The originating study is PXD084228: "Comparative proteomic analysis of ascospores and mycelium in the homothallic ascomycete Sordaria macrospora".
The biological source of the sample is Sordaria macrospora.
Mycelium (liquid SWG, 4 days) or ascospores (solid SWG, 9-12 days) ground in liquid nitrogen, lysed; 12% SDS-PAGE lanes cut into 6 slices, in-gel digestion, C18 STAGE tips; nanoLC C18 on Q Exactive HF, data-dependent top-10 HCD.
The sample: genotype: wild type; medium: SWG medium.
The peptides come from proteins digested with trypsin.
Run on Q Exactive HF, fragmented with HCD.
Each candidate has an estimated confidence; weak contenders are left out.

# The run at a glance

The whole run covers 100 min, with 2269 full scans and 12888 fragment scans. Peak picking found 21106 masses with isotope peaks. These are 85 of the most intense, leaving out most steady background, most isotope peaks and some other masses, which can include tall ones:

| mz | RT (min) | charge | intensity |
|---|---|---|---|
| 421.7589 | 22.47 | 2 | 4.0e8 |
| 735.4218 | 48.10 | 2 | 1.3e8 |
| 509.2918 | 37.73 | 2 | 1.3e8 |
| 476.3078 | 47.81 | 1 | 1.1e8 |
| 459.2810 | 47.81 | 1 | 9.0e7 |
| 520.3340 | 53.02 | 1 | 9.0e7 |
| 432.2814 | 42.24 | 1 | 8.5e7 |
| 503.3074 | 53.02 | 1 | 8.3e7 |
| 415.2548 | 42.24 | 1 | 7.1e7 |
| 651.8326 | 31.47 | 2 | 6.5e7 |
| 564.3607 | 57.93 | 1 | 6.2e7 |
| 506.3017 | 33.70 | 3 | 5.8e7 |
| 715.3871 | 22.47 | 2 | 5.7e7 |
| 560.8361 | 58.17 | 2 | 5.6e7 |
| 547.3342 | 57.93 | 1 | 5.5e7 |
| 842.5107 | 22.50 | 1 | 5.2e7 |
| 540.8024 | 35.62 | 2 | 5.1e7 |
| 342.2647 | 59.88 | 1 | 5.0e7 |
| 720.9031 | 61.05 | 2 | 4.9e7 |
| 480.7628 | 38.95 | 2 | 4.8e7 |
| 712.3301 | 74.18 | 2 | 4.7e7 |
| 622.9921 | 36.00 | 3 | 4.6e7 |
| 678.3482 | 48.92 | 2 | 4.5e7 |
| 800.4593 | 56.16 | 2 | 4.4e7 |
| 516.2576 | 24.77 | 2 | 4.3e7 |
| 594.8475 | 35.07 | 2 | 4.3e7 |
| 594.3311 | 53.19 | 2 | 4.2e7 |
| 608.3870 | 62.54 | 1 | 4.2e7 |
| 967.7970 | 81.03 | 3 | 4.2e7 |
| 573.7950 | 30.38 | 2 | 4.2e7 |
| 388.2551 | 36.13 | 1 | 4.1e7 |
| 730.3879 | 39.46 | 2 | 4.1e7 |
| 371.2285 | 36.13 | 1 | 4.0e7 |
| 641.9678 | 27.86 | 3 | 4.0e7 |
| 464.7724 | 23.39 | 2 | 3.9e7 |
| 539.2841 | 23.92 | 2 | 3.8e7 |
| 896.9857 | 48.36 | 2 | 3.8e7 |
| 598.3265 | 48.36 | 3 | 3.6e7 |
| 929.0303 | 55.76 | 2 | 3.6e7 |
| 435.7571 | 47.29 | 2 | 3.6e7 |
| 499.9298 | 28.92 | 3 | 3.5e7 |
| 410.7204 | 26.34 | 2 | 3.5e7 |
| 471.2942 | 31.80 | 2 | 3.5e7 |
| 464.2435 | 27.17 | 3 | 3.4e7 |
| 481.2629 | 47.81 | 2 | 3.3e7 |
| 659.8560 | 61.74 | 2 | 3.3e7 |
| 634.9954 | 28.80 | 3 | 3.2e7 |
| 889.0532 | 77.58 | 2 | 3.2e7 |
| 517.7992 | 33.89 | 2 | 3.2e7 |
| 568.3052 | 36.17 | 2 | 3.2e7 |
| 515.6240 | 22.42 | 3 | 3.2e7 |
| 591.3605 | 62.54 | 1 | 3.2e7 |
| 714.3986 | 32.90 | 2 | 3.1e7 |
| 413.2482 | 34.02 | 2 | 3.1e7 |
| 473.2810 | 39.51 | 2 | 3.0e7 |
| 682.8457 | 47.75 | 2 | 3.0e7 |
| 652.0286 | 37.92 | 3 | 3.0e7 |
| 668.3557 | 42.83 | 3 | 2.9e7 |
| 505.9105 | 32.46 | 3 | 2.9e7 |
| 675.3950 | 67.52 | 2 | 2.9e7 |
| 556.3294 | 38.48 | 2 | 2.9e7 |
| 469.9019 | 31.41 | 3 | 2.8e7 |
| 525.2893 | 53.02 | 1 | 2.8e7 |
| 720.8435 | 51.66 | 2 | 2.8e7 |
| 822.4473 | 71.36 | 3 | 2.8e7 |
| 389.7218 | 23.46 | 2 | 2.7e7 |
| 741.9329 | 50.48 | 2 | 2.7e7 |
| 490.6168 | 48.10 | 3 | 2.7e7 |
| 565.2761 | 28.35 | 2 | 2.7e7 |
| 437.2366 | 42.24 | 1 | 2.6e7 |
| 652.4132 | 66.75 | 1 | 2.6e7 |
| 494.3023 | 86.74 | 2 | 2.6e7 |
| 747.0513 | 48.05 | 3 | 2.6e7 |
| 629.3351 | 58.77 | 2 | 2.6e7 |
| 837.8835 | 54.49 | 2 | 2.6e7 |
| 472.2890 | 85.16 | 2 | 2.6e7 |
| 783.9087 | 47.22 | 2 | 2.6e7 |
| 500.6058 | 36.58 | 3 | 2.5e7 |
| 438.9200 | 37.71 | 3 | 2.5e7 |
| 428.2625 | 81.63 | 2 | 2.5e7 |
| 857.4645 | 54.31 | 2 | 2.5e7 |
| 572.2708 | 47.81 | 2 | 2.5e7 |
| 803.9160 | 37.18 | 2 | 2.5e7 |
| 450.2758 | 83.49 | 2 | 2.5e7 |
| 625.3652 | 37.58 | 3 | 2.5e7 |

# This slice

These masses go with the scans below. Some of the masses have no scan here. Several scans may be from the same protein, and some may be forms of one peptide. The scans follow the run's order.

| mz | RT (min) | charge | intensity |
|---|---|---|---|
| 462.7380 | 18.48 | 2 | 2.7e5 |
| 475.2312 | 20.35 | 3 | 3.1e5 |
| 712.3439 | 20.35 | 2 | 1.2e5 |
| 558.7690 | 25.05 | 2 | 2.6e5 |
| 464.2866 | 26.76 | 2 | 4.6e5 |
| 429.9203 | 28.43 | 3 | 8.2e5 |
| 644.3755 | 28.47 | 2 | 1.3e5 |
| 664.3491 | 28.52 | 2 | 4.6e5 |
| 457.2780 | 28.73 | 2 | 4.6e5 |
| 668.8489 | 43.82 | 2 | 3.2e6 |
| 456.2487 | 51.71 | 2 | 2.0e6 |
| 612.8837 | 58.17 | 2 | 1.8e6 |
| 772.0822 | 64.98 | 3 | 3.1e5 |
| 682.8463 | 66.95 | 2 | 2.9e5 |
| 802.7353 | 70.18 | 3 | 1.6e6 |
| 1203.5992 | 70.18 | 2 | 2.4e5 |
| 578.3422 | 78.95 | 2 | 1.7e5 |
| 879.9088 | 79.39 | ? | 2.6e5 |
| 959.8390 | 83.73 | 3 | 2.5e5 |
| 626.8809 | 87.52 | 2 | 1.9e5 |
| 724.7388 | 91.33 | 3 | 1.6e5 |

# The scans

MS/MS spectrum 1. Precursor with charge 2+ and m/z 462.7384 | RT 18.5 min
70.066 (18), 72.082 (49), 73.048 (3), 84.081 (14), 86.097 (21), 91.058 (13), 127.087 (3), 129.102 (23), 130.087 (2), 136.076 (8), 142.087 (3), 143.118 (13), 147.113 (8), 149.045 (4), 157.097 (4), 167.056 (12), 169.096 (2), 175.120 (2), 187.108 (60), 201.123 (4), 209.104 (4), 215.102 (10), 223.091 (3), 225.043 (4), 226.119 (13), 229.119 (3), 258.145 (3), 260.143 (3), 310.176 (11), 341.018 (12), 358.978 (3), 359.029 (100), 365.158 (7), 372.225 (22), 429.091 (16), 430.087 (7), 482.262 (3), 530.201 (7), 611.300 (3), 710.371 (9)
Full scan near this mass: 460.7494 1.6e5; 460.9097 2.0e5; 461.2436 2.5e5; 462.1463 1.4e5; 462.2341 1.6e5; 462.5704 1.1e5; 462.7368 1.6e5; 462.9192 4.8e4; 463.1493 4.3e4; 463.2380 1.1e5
Fragment ions:
72.082 immonium V
84.081 immonium K-NH3
129.102 y1-H2O
130.087 y1-NH3
136.076 immonium Y
147.113 y1
187.108 a2
215.102 b2
310.176 y2
482.262 y4
611.300 y5
710.371 y6
Assignment: DVVETAYK (prob. 0.99)

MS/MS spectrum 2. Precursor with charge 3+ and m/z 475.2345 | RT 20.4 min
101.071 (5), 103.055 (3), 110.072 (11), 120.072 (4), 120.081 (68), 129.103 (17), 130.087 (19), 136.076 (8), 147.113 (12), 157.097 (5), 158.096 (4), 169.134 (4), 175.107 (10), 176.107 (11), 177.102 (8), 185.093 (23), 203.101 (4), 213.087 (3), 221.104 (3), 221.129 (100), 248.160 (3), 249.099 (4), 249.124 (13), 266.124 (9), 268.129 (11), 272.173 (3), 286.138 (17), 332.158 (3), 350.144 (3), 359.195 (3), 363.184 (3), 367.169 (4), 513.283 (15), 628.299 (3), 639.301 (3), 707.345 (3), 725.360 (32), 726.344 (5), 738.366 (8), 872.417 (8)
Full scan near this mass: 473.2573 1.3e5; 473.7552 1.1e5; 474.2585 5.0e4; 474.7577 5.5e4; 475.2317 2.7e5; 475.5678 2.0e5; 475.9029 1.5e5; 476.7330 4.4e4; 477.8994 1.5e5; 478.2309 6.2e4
Fragment ions:
101.071 immonium Q
110.072 immonium H
120.081 immonium F
129.103 y1-H2O
130.087 y1-NH3
147.113 y1
175.107 internal-TT-CO
185.093 internal-PD-CO
203.101 internal-TT
213.087 internal-PD
221.129 a2
248.160 y2
249.124 b2
266.124 internal-HQ
332.158 b3-H2O
350.144 internal-PDH
359.195 y3-NH3
363.184 y6++
513.283 y4
628.299 y5
639.301 b11++
707.345 y6-H2O
725.360 y6
872.417 y7
Assignment: TFTTTFPDHQTK (prob. 0.99)

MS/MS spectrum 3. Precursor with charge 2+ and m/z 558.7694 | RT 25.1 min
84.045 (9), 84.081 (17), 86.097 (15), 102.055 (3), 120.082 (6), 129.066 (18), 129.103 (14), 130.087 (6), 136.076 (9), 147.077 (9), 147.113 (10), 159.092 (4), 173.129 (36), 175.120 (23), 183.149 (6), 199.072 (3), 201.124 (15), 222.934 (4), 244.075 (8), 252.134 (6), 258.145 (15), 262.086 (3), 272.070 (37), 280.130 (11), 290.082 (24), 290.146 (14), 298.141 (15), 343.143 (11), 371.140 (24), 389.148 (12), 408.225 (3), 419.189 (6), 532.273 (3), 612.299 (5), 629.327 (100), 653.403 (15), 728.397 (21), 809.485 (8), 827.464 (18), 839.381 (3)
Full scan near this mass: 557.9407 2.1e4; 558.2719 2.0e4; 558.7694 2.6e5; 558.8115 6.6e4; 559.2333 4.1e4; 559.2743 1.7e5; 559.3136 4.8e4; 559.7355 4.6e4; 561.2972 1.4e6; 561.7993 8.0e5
Fragment ions:
84.045 immonium E-H2O
86.097 immonium L/I
102.055 a1
175.120 y1
262.086 a2
272.070 b2-H2O
290.082 b2
290.146 y2
371.140 b3-H2O
389.148 b3
419.189 y3
532.273 y4
612.299 y5-NH3
629.327 y5
728.397 y6
827.464 y7
Assignment: EC(+57.02)VVPIEDR (prob. 0.90)

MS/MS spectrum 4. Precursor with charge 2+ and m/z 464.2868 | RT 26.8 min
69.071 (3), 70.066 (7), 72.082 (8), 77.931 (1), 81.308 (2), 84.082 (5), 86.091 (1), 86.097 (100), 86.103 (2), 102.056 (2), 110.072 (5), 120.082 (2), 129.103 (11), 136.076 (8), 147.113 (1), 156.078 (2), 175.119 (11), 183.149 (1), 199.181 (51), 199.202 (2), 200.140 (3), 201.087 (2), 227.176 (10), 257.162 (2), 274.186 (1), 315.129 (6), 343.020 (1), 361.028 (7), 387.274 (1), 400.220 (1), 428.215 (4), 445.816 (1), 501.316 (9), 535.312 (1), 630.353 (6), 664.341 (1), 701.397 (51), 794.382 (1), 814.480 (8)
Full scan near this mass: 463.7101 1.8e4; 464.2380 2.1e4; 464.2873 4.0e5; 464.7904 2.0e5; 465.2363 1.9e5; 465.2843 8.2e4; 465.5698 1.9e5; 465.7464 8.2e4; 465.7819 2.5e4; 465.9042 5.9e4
Fragment ions:
72.082 immonium V
86.097 immonium L/I
102.056 immonium E
175.119 y1
199.181 a2
201.087 internal-AE
227.176 b2
257.162 y2-NH3
274.186 y2
315.129 internal-AEN
387.274 y3
428.215 internal-IAEN
501.316 y4
630.353 y5
701.397 y6
814.480 y7
Assignment: IIAENLVR (prob. 0.99)

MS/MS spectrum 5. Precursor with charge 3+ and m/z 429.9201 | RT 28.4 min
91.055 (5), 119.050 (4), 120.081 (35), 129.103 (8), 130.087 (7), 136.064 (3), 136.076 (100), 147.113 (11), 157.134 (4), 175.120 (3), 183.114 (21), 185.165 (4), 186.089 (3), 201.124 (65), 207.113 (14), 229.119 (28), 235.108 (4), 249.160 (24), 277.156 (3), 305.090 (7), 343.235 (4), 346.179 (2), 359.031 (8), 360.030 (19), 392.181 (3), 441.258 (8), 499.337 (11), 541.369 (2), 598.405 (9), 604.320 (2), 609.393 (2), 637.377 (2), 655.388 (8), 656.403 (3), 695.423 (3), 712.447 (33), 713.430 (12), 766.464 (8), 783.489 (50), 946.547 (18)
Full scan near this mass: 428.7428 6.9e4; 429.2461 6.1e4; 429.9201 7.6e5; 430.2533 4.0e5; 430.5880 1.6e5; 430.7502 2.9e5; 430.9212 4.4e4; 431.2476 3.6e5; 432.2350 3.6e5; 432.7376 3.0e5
Fragment ions:
129.103 y1-H2O
130.087 y1-NH3
136.076 immonium Y
147.113 y1
186.089 internal-AN
201.124 a2
207.113 internal-YA-CO
229.119 b2
235.108 internal-YA
249.160 internal-LY-CO
277.156 internal-LY
343.235 y3
392.181 internal-DLY
441.258 internal-ANVR
499.337 y4
598.405 y5
695.423 y6-NH3
712.447 y6
766.464 y7-NH3
783.489 y7
946.547 y8
Assignment: LDLYANVRPVK (prob. 0.99)

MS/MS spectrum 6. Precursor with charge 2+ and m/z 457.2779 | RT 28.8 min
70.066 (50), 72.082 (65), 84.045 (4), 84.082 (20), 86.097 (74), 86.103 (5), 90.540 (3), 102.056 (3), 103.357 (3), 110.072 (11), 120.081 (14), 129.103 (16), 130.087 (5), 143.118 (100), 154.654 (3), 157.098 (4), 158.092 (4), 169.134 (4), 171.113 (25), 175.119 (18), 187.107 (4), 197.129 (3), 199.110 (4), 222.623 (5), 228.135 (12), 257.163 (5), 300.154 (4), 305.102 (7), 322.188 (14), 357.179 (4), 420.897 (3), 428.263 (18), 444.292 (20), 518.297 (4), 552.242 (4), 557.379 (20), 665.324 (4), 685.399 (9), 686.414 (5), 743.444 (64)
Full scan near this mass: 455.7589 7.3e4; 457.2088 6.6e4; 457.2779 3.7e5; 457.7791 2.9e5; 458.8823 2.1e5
Fragment ions:
72.082 immonium V
84.045 immonium E-H2O
86.097 immonium L/I
102.056 immonium E
129.103 internal-VG-CO
143.118 a2
157.098 internal-VG
158.092 y1-NH3
171.113 b2
175.119 y1
228.135 b3
257.163 y2-NH3
300.154 internal-GEL
357.179 b4
444.292 y4
557.379 y5
743.444 y7
Assignment: AVGELGLVR (prob. 0.99)

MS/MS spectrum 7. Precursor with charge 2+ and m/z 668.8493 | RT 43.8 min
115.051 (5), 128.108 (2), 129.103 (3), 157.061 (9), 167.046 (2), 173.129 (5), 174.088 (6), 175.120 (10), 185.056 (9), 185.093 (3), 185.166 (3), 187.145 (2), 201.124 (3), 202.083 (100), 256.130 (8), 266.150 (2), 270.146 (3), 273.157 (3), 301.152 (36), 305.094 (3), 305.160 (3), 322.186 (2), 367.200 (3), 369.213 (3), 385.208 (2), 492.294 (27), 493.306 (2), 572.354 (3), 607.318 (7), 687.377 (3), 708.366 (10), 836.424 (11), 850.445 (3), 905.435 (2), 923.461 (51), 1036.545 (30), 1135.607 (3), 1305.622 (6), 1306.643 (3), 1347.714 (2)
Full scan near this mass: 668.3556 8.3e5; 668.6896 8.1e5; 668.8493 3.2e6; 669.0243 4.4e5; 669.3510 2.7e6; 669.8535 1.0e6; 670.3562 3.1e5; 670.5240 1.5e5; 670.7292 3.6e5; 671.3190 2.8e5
Fragment ions:
174.088 a2
175.120 y1
185.056 b2-NH3
202.083 b2
273.157 a3
301.152 b3
305.160 y2-NH3
322.186 y2
492.294 y4
607.318 y5
708.366 y6
836.424 y7
923.461 y8
1036.545 y9
1135.607 y10
Assignment: SNVLSQTDGLFR (prob. 0.99)
Another precursor seems to contribute: VTPSVTIPDDKYDALVNR, charge 3, m/z 668.36; its peaks: b2 201.124, b4 385.208, y5 572.354, y6 687.377, y7 850.445

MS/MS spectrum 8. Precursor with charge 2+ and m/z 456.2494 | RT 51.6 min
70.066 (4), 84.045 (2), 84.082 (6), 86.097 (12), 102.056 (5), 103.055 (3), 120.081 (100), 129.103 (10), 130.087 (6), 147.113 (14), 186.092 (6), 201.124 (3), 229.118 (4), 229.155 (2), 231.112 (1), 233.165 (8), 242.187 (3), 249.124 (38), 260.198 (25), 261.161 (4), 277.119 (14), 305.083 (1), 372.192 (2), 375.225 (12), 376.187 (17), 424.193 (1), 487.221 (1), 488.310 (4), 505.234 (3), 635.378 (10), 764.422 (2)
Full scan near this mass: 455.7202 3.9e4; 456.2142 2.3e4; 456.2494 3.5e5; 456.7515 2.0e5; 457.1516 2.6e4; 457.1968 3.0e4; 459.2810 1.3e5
Fragment ions:
84.045 immonium E-H2O
84.082 immonium K-NH3
86.097 immonium L/I
102.056 immonium E
120.081 immonium F
129.103 y1-H2O
130.087 y1-NH3
147.113 y1
201.124 internal-ID-CO
229.118 internal-ID
233.165 internal-FI-CO
242.187 y2-H2O
249.124 a2
260.198 y2
261.161 internal-FI
277.119 b2
375.225 y3
376.187 internal-FID
424.193 b3
488.310 y4
505.234 internal-EFID
635.378 y5
764.422 y6
Assignment: FEFIDLK (prob. 0.99)

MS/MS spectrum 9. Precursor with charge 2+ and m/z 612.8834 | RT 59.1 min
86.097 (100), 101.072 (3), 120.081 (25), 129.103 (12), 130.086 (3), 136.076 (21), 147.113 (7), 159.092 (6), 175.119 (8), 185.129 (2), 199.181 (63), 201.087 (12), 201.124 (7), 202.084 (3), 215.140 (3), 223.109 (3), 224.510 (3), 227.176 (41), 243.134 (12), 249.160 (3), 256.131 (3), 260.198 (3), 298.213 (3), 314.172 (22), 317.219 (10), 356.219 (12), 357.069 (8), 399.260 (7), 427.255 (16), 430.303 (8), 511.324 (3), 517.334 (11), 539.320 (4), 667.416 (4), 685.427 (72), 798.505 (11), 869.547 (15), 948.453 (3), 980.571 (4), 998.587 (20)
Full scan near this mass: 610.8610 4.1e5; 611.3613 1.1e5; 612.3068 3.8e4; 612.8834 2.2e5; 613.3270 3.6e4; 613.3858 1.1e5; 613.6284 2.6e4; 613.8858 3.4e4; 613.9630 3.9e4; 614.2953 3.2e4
Fragment ions:
86.097 immonium L/I
129.103 y1-H2O
130.086 y1-NH3
147.113 y1
185.129 internal-AL
199.181 a2
201.087 internal-EA
201.124 internal-SL
215.140 internal-LE-CO
227.176 b2
243.134 internal-LE
256.131 internal-PAS
260.198 y2
314.172 internal-LEA
317.219 y3
356.219 b3
399.260 a4
427.255 b4
430.303 y4
517.334 y5
539.320 internal-PASLGL
667.416 y7-H2O
685.427 y7
798.505 y8
869.547 y9
980.571 y10-H2O
998.587 y10
Assignment: ILEALPASLGLK (prob. 0.99)

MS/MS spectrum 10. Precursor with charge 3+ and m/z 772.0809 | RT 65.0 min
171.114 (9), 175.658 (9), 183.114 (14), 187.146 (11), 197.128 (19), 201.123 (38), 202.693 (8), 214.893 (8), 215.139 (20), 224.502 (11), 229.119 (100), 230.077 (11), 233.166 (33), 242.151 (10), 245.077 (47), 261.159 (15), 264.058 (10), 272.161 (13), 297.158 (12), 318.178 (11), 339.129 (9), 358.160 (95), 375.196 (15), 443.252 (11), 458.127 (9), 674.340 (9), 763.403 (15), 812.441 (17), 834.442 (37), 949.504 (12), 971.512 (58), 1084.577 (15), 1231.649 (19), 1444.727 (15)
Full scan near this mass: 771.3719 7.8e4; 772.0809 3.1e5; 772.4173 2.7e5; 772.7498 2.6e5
Fragment ions:
171.114 internal-GI
197.128 internal-IT-H2O
201.123 a2
215.139 internal-IT
229.119 b2
245.077 internal-DE
261.159 y2
272.161 internal-ITG
318.178 y3
358.160 b3
375.196 y4
763.403 y8
834.442 y9
971.512 y10
1084.577 y11
1231.649 y12
Assignment: LDEITGIQGGVFIHAAGFIGGNK (prob. 0.90)

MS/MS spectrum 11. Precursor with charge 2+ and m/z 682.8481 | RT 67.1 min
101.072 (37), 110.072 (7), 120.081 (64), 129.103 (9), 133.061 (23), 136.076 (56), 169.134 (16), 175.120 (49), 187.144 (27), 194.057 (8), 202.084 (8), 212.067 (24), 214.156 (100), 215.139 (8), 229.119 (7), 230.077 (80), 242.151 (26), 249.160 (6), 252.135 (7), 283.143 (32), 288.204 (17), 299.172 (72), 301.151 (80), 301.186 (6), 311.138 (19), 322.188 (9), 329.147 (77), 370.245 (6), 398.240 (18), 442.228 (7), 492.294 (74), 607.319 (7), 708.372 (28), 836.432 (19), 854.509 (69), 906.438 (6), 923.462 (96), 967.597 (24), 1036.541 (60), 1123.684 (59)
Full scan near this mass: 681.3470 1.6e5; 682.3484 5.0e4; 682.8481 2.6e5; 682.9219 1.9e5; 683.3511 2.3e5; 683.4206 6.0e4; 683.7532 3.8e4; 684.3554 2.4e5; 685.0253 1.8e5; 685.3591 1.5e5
Against scan 7, this peptide measures about 28.00 Da heavier. Shared peaks include that scan's y1, y2, y4, y5, y6, y7, y8 and y9. Shifted by that mass: scan 7's b2 to 230.077, b3 to 329.147.
Fragment ions:
101.072 immonium Q
120.081 immonium F
175.120 y1
202.084 a2
212.067 b2-H2O
230.077 b2
301.151 a3
311.138 b3-H2O
322.188 y2
329.147 b3
442.228 b4
492.294 y4
607.319 y5
708.372 y6
836.432 y7
906.438 y8-NH3
923.462 y8
1036.541 y9
Assignment: (+27.99)-SNVLSQTDGLFR (prob. 0.80); S(+27.99)NVLSQTDGLFR (prob. 0.10)

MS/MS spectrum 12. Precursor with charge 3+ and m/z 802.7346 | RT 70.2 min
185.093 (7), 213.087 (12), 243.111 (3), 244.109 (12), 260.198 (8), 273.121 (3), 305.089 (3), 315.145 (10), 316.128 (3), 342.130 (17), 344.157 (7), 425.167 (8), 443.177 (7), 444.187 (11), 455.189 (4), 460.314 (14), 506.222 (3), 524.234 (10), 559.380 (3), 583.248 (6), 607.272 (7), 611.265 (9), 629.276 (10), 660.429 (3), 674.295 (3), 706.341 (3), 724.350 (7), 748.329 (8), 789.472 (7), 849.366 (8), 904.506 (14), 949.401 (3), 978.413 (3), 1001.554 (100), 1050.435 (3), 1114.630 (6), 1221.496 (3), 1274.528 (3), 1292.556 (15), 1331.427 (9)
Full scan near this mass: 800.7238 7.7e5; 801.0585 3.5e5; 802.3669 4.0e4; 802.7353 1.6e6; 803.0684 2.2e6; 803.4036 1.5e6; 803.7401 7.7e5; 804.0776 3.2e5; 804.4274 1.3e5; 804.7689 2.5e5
Fragment ions:
185.093 internal-PD-CO
213.087 internal-PD
243.111 internal-GNA
244.109 internal-GW
260.198 y2
273.121 internal-TGN
315.145 b3
316.128 internal-WE
342.130 internal-PDE
344.157 internal-TGNA
443.177 internal-PDET
444.187 b4
460.314 y4
506.222 internal-TFEQ
559.380 y5
629.276 internal-PDETVS
660.429 y6
674.295 b6-H2O
789.472 y7
904.506 y8
949.401 b8
1001.554 y9
1114.630 y10
1274.528 b12-H2O
1292.556 b12
Assignment: AGWETFEQTGNALPDETVSILK (prob. 0.99)

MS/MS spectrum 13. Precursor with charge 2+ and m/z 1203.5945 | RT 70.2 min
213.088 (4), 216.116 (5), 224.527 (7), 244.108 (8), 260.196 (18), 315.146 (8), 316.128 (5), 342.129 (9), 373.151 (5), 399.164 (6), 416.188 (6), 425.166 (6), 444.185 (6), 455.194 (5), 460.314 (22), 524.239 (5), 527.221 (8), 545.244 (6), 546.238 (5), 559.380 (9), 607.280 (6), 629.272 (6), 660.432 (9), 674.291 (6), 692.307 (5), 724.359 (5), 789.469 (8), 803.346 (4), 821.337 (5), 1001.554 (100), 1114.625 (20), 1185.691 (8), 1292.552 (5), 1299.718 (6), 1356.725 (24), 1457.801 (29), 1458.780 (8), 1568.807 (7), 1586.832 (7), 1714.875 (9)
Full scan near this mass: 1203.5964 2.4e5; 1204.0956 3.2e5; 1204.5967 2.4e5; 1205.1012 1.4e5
The same neutral mass as scan 12, at another charge and at about the same time. Shared peaks include scan 12's b12, y2, y4, y5, y6, y7, y9 and y10.
Fragment ions:
213.088 internal-PD
244.108 internal-GW
260.196 y2
315.146 b3
316.128 internal-WE
342.129 internal-PDE
373.151 internal-GWE
444.185 b4
460.314 y4
527.221 b5-H2O
545.244 b5
559.380 y5
660.432 y6
674.291 b6-H2O
692.307 b6
789.469 y7
803.346 b7-H2O
821.337 b7
1001.554 y9
1114.625 y10
1185.691 y11
1292.552 b12
1299.718 y12
1356.725 y13
1457.801 y14
1568.807 y15-NH3
1714.875 y16
Assignment: AGWETFEQTGNALPDETVSILK (prob. 0.99)

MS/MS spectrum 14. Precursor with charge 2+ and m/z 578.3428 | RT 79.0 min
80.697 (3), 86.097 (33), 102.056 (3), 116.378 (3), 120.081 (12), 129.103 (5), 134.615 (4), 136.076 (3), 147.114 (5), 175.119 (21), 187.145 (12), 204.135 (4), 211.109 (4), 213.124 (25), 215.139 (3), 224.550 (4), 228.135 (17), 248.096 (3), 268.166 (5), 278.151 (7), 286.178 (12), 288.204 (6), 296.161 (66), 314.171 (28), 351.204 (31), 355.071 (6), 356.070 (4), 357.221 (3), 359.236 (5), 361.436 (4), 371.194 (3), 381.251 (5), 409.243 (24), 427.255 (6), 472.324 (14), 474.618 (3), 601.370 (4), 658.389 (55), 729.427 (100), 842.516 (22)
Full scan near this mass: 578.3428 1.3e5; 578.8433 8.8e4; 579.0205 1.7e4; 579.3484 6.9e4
Fragment ions:
86.097 immonium L/I
102.056 immonium E
175.119 y1
187.145 internal-TI-CO
213.124 b2
215.139 internal-TI
286.178 a3
288.204 y2
296.161 b3-H2O
314.171 b3
359.236 y3
371.194 internal-IAGE
409.243 b4-H2O
427.255 b4
472.324 y4
601.370 y5
658.389 y6
729.427 y7
842.516 y8
Assignment: (+27.99)-IATIAGEIALR (prob. 0.90)

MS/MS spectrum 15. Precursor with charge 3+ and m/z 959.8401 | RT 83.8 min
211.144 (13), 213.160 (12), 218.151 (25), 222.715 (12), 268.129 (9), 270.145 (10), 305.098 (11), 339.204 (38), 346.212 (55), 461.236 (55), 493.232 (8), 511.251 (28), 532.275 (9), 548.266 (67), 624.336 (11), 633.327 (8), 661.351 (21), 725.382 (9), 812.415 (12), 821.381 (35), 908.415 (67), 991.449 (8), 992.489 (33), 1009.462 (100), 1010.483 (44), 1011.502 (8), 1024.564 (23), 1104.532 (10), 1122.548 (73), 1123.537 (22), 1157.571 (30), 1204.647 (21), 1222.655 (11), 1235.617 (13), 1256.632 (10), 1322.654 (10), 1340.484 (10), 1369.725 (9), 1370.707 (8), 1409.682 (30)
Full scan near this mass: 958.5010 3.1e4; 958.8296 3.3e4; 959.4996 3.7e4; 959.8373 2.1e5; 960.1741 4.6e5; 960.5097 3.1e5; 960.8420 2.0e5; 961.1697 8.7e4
Fragment ions:
211.144 internal-PL
213.160 b2
218.151 y2
339.204 internal-PLQ
346.212 y4
461.236 y5
511.251 internal-PLQGD
532.275 internal-PTFVS
548.266 y6
624.336 internal-PLQGDI
661.351 y7
821.381 y8
908.415 y9
991.449 y10-H2O
1009.462 y10
1024.564 b10
1104.532 y11-H2O
1122.548 y11
1204.647 b12-H2O
1222.655 b12
1235.617 y12
1322.654 y13
1369.725 b13
1409.682 y14
Assignment: IVPLQGDITSPTFVSSLLTSC(+57.02)LSN(+0.98)GAAK (prob. 0.99)

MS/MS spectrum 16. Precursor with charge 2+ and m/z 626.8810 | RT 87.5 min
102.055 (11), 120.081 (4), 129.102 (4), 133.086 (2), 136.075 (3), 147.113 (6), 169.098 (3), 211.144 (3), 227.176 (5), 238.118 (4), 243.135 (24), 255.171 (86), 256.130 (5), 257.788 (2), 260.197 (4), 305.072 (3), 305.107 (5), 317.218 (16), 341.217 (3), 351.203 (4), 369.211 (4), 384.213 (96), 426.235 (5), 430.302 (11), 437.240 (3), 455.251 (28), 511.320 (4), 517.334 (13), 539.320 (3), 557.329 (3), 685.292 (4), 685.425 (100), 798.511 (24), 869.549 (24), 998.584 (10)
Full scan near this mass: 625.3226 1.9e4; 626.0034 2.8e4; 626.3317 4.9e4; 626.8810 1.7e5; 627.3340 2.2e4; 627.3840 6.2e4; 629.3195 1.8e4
Against scan 9, the neutral mass is about 28.00 Da heavier. Recurring here: that scan's y2, y3, y4, y5, y7, y8, y9 and y10. Shifted by that mass: scan 9's b2 to 255.171, b3 to 384.213, b4 to 455.251.
Fragment ions:
102.055 immonium E
129.102 y1-H2O
147.113 y1
169.098 internal-PA
211.144 internal-LP
227.176 a2
238.118 internal-PAS-H2O
243.135 internal-LE
255.171 b2
256.130 internal-PAS
260.197 y2
317.218 y3
369.211 internal-LPAS
384.213 b3
426.235 internal-PASLG
430.302 y4
437.240 b4-H2O
455.251 b4
517.334 y5
539.320 internal-PASLGL
685.425 y7
798.511 y8
869.549 y9
998.584 y10
Assignment: (+27.99)-ILEALPASLGLK (prob. 0.90)

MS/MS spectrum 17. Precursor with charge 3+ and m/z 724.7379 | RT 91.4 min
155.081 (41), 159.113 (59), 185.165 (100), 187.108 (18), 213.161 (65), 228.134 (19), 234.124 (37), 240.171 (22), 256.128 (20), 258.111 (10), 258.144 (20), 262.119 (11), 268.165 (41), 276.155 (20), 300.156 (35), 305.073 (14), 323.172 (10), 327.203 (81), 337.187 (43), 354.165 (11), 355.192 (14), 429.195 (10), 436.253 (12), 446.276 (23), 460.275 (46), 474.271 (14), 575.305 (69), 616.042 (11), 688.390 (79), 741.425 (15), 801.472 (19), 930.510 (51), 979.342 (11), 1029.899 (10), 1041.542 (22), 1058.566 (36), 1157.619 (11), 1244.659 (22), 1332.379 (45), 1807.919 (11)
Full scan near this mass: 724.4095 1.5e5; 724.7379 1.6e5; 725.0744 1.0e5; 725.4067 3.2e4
Fragment ions:
155.081 internal-PG
159.113 internal-SV-CO
185.165 a2
187.108 internal-SV
213.161 b2
228.134 internal-IN
234.124 internal-NF-CO
258.144 y2-H2O
262.119 internal-NF
268.165 internal-PGI
276.155 y2
300.156 internal-LDA
327.203 b3
429.195 internal-DALE
446.276 a4
460.275 y4
474.271 b4
575.305 y5
688.390 y6
741.425 b7
801.472 y7
930.510 y8
1041.542 y9-NH3
1058.566 y9
1157.619 y10
1244.659 y11
Assignment: VINFPGISVSVQELLDALEK via the M+1 peak (prob. 0.99)

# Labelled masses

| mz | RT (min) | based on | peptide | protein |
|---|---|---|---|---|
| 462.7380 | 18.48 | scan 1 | DVVETAYK | MYG1 protein (A0A8S9A3L3) |
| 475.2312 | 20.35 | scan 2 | TFTTTFPDHQTK | MYG1 protein (A0A8S9A3L3) |
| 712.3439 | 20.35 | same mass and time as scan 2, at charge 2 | TFTTTFPDHQTK | MYG1 protein (A0A8S9A3L3) |
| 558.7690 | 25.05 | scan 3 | EC(+57.02)VVPIEDR | NAD-dependent epimerase/dehydratase domain-containing protein (A0A8S8ZFX3) |
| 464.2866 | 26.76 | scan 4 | IIAENLVR | NAD-dependent epimerase/dehydratase domain-containing protein (A0A8S8ZFX3) |
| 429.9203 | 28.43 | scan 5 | LDLYANVRPVK | homoisocitrate dehydrogenase (A0A8S9A0K1) |
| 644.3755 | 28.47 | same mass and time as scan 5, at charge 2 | LDLYANVRPVK | homoisocitrate dehydrogenase (A0A8S9A0K1) |
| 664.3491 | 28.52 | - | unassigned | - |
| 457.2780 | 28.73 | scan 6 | AVGELGLVR | NAD-dependent epimerase/dehydratase domain-containing protein (A0A8S8ZFX3) |
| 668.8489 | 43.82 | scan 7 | SNVLSQTDGLFR | homoisocitrate dehydrogenase (A0A8S9A0K1) |
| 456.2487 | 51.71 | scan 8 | FEFIDLK | homoisocitrate dehydrogenase (A0A8S9A0K1) |
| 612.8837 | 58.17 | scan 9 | ILEALPASLGLK | homoisocitrate dehydrogenase (A0A8S9A0K1) |
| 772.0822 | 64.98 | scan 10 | LDEITGIQGGVFIHAAGFIGGNK | MYG1 protein (A0A8S9A3L3) |
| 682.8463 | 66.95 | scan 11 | (+27.99)-SNVLSQTDGLFR (site uncertain) | homoisocitrate dehydrogenase (A0A8S9A0K1) |
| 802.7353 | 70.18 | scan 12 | AGWETFEQTGNALPDETVSILK | homoisocitrate dehydrogenase (A0A8S9A0K1) |
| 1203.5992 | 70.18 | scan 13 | AGWETFEQTGNALPDETVSILK | homoisocitrate dehydrogenase (A0A8S9A0K1) |
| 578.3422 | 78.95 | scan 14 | (+27.99)-IATIAGEIALR | homoisocitrate dehydrogenase (A0A8S9A0K1) |
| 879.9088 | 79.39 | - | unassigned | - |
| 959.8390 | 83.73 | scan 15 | IVPLQGDITSPTFVSSLLTSC(+57.02)LSN(+0.98)GAAK | NAD-dependent epimerase/dehydratase domain-containing protein (A0A8S8ZFX3) |
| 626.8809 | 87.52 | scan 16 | (+27.99)-ILEALPASLGLK | homoisocitrate dehydrogenase (A0A8S9A0K1) |
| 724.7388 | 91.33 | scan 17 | VINFPGISVSVQELLDALEK via the M+1 peak | NAD-dependent epimerase/dehydratase domain-containing protein (A0A8S8ZFX3) |

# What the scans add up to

- Scans 1, 2 and 10: 3 peptides of MYG1 protein (SMACR_06284, A0A8S9A3L3). These scans cover residues 83-94, 228-235 and 319-341 of its 355 residues.
- Scans 3, 4, 6, 15 and 17: 5 peptides of NAD-dependent epimerase/dehydratase domain-containing protein (SMACR_09186, A0A8S8ZFX3). These scans cover residues 65-92, 224-232, 243-250, 265-284 and 318-326 of its 345 residues.
- Scans 5, 7, 8, 9, 11, 12, 13, 14 and 16: 6 peptides of homoisocitrate dehydrogenase (SMACR_00496, A0A8S9A0K1). These scans cover residues 27-67, 99-109, 161-171 and 195-206 of its 357 residues.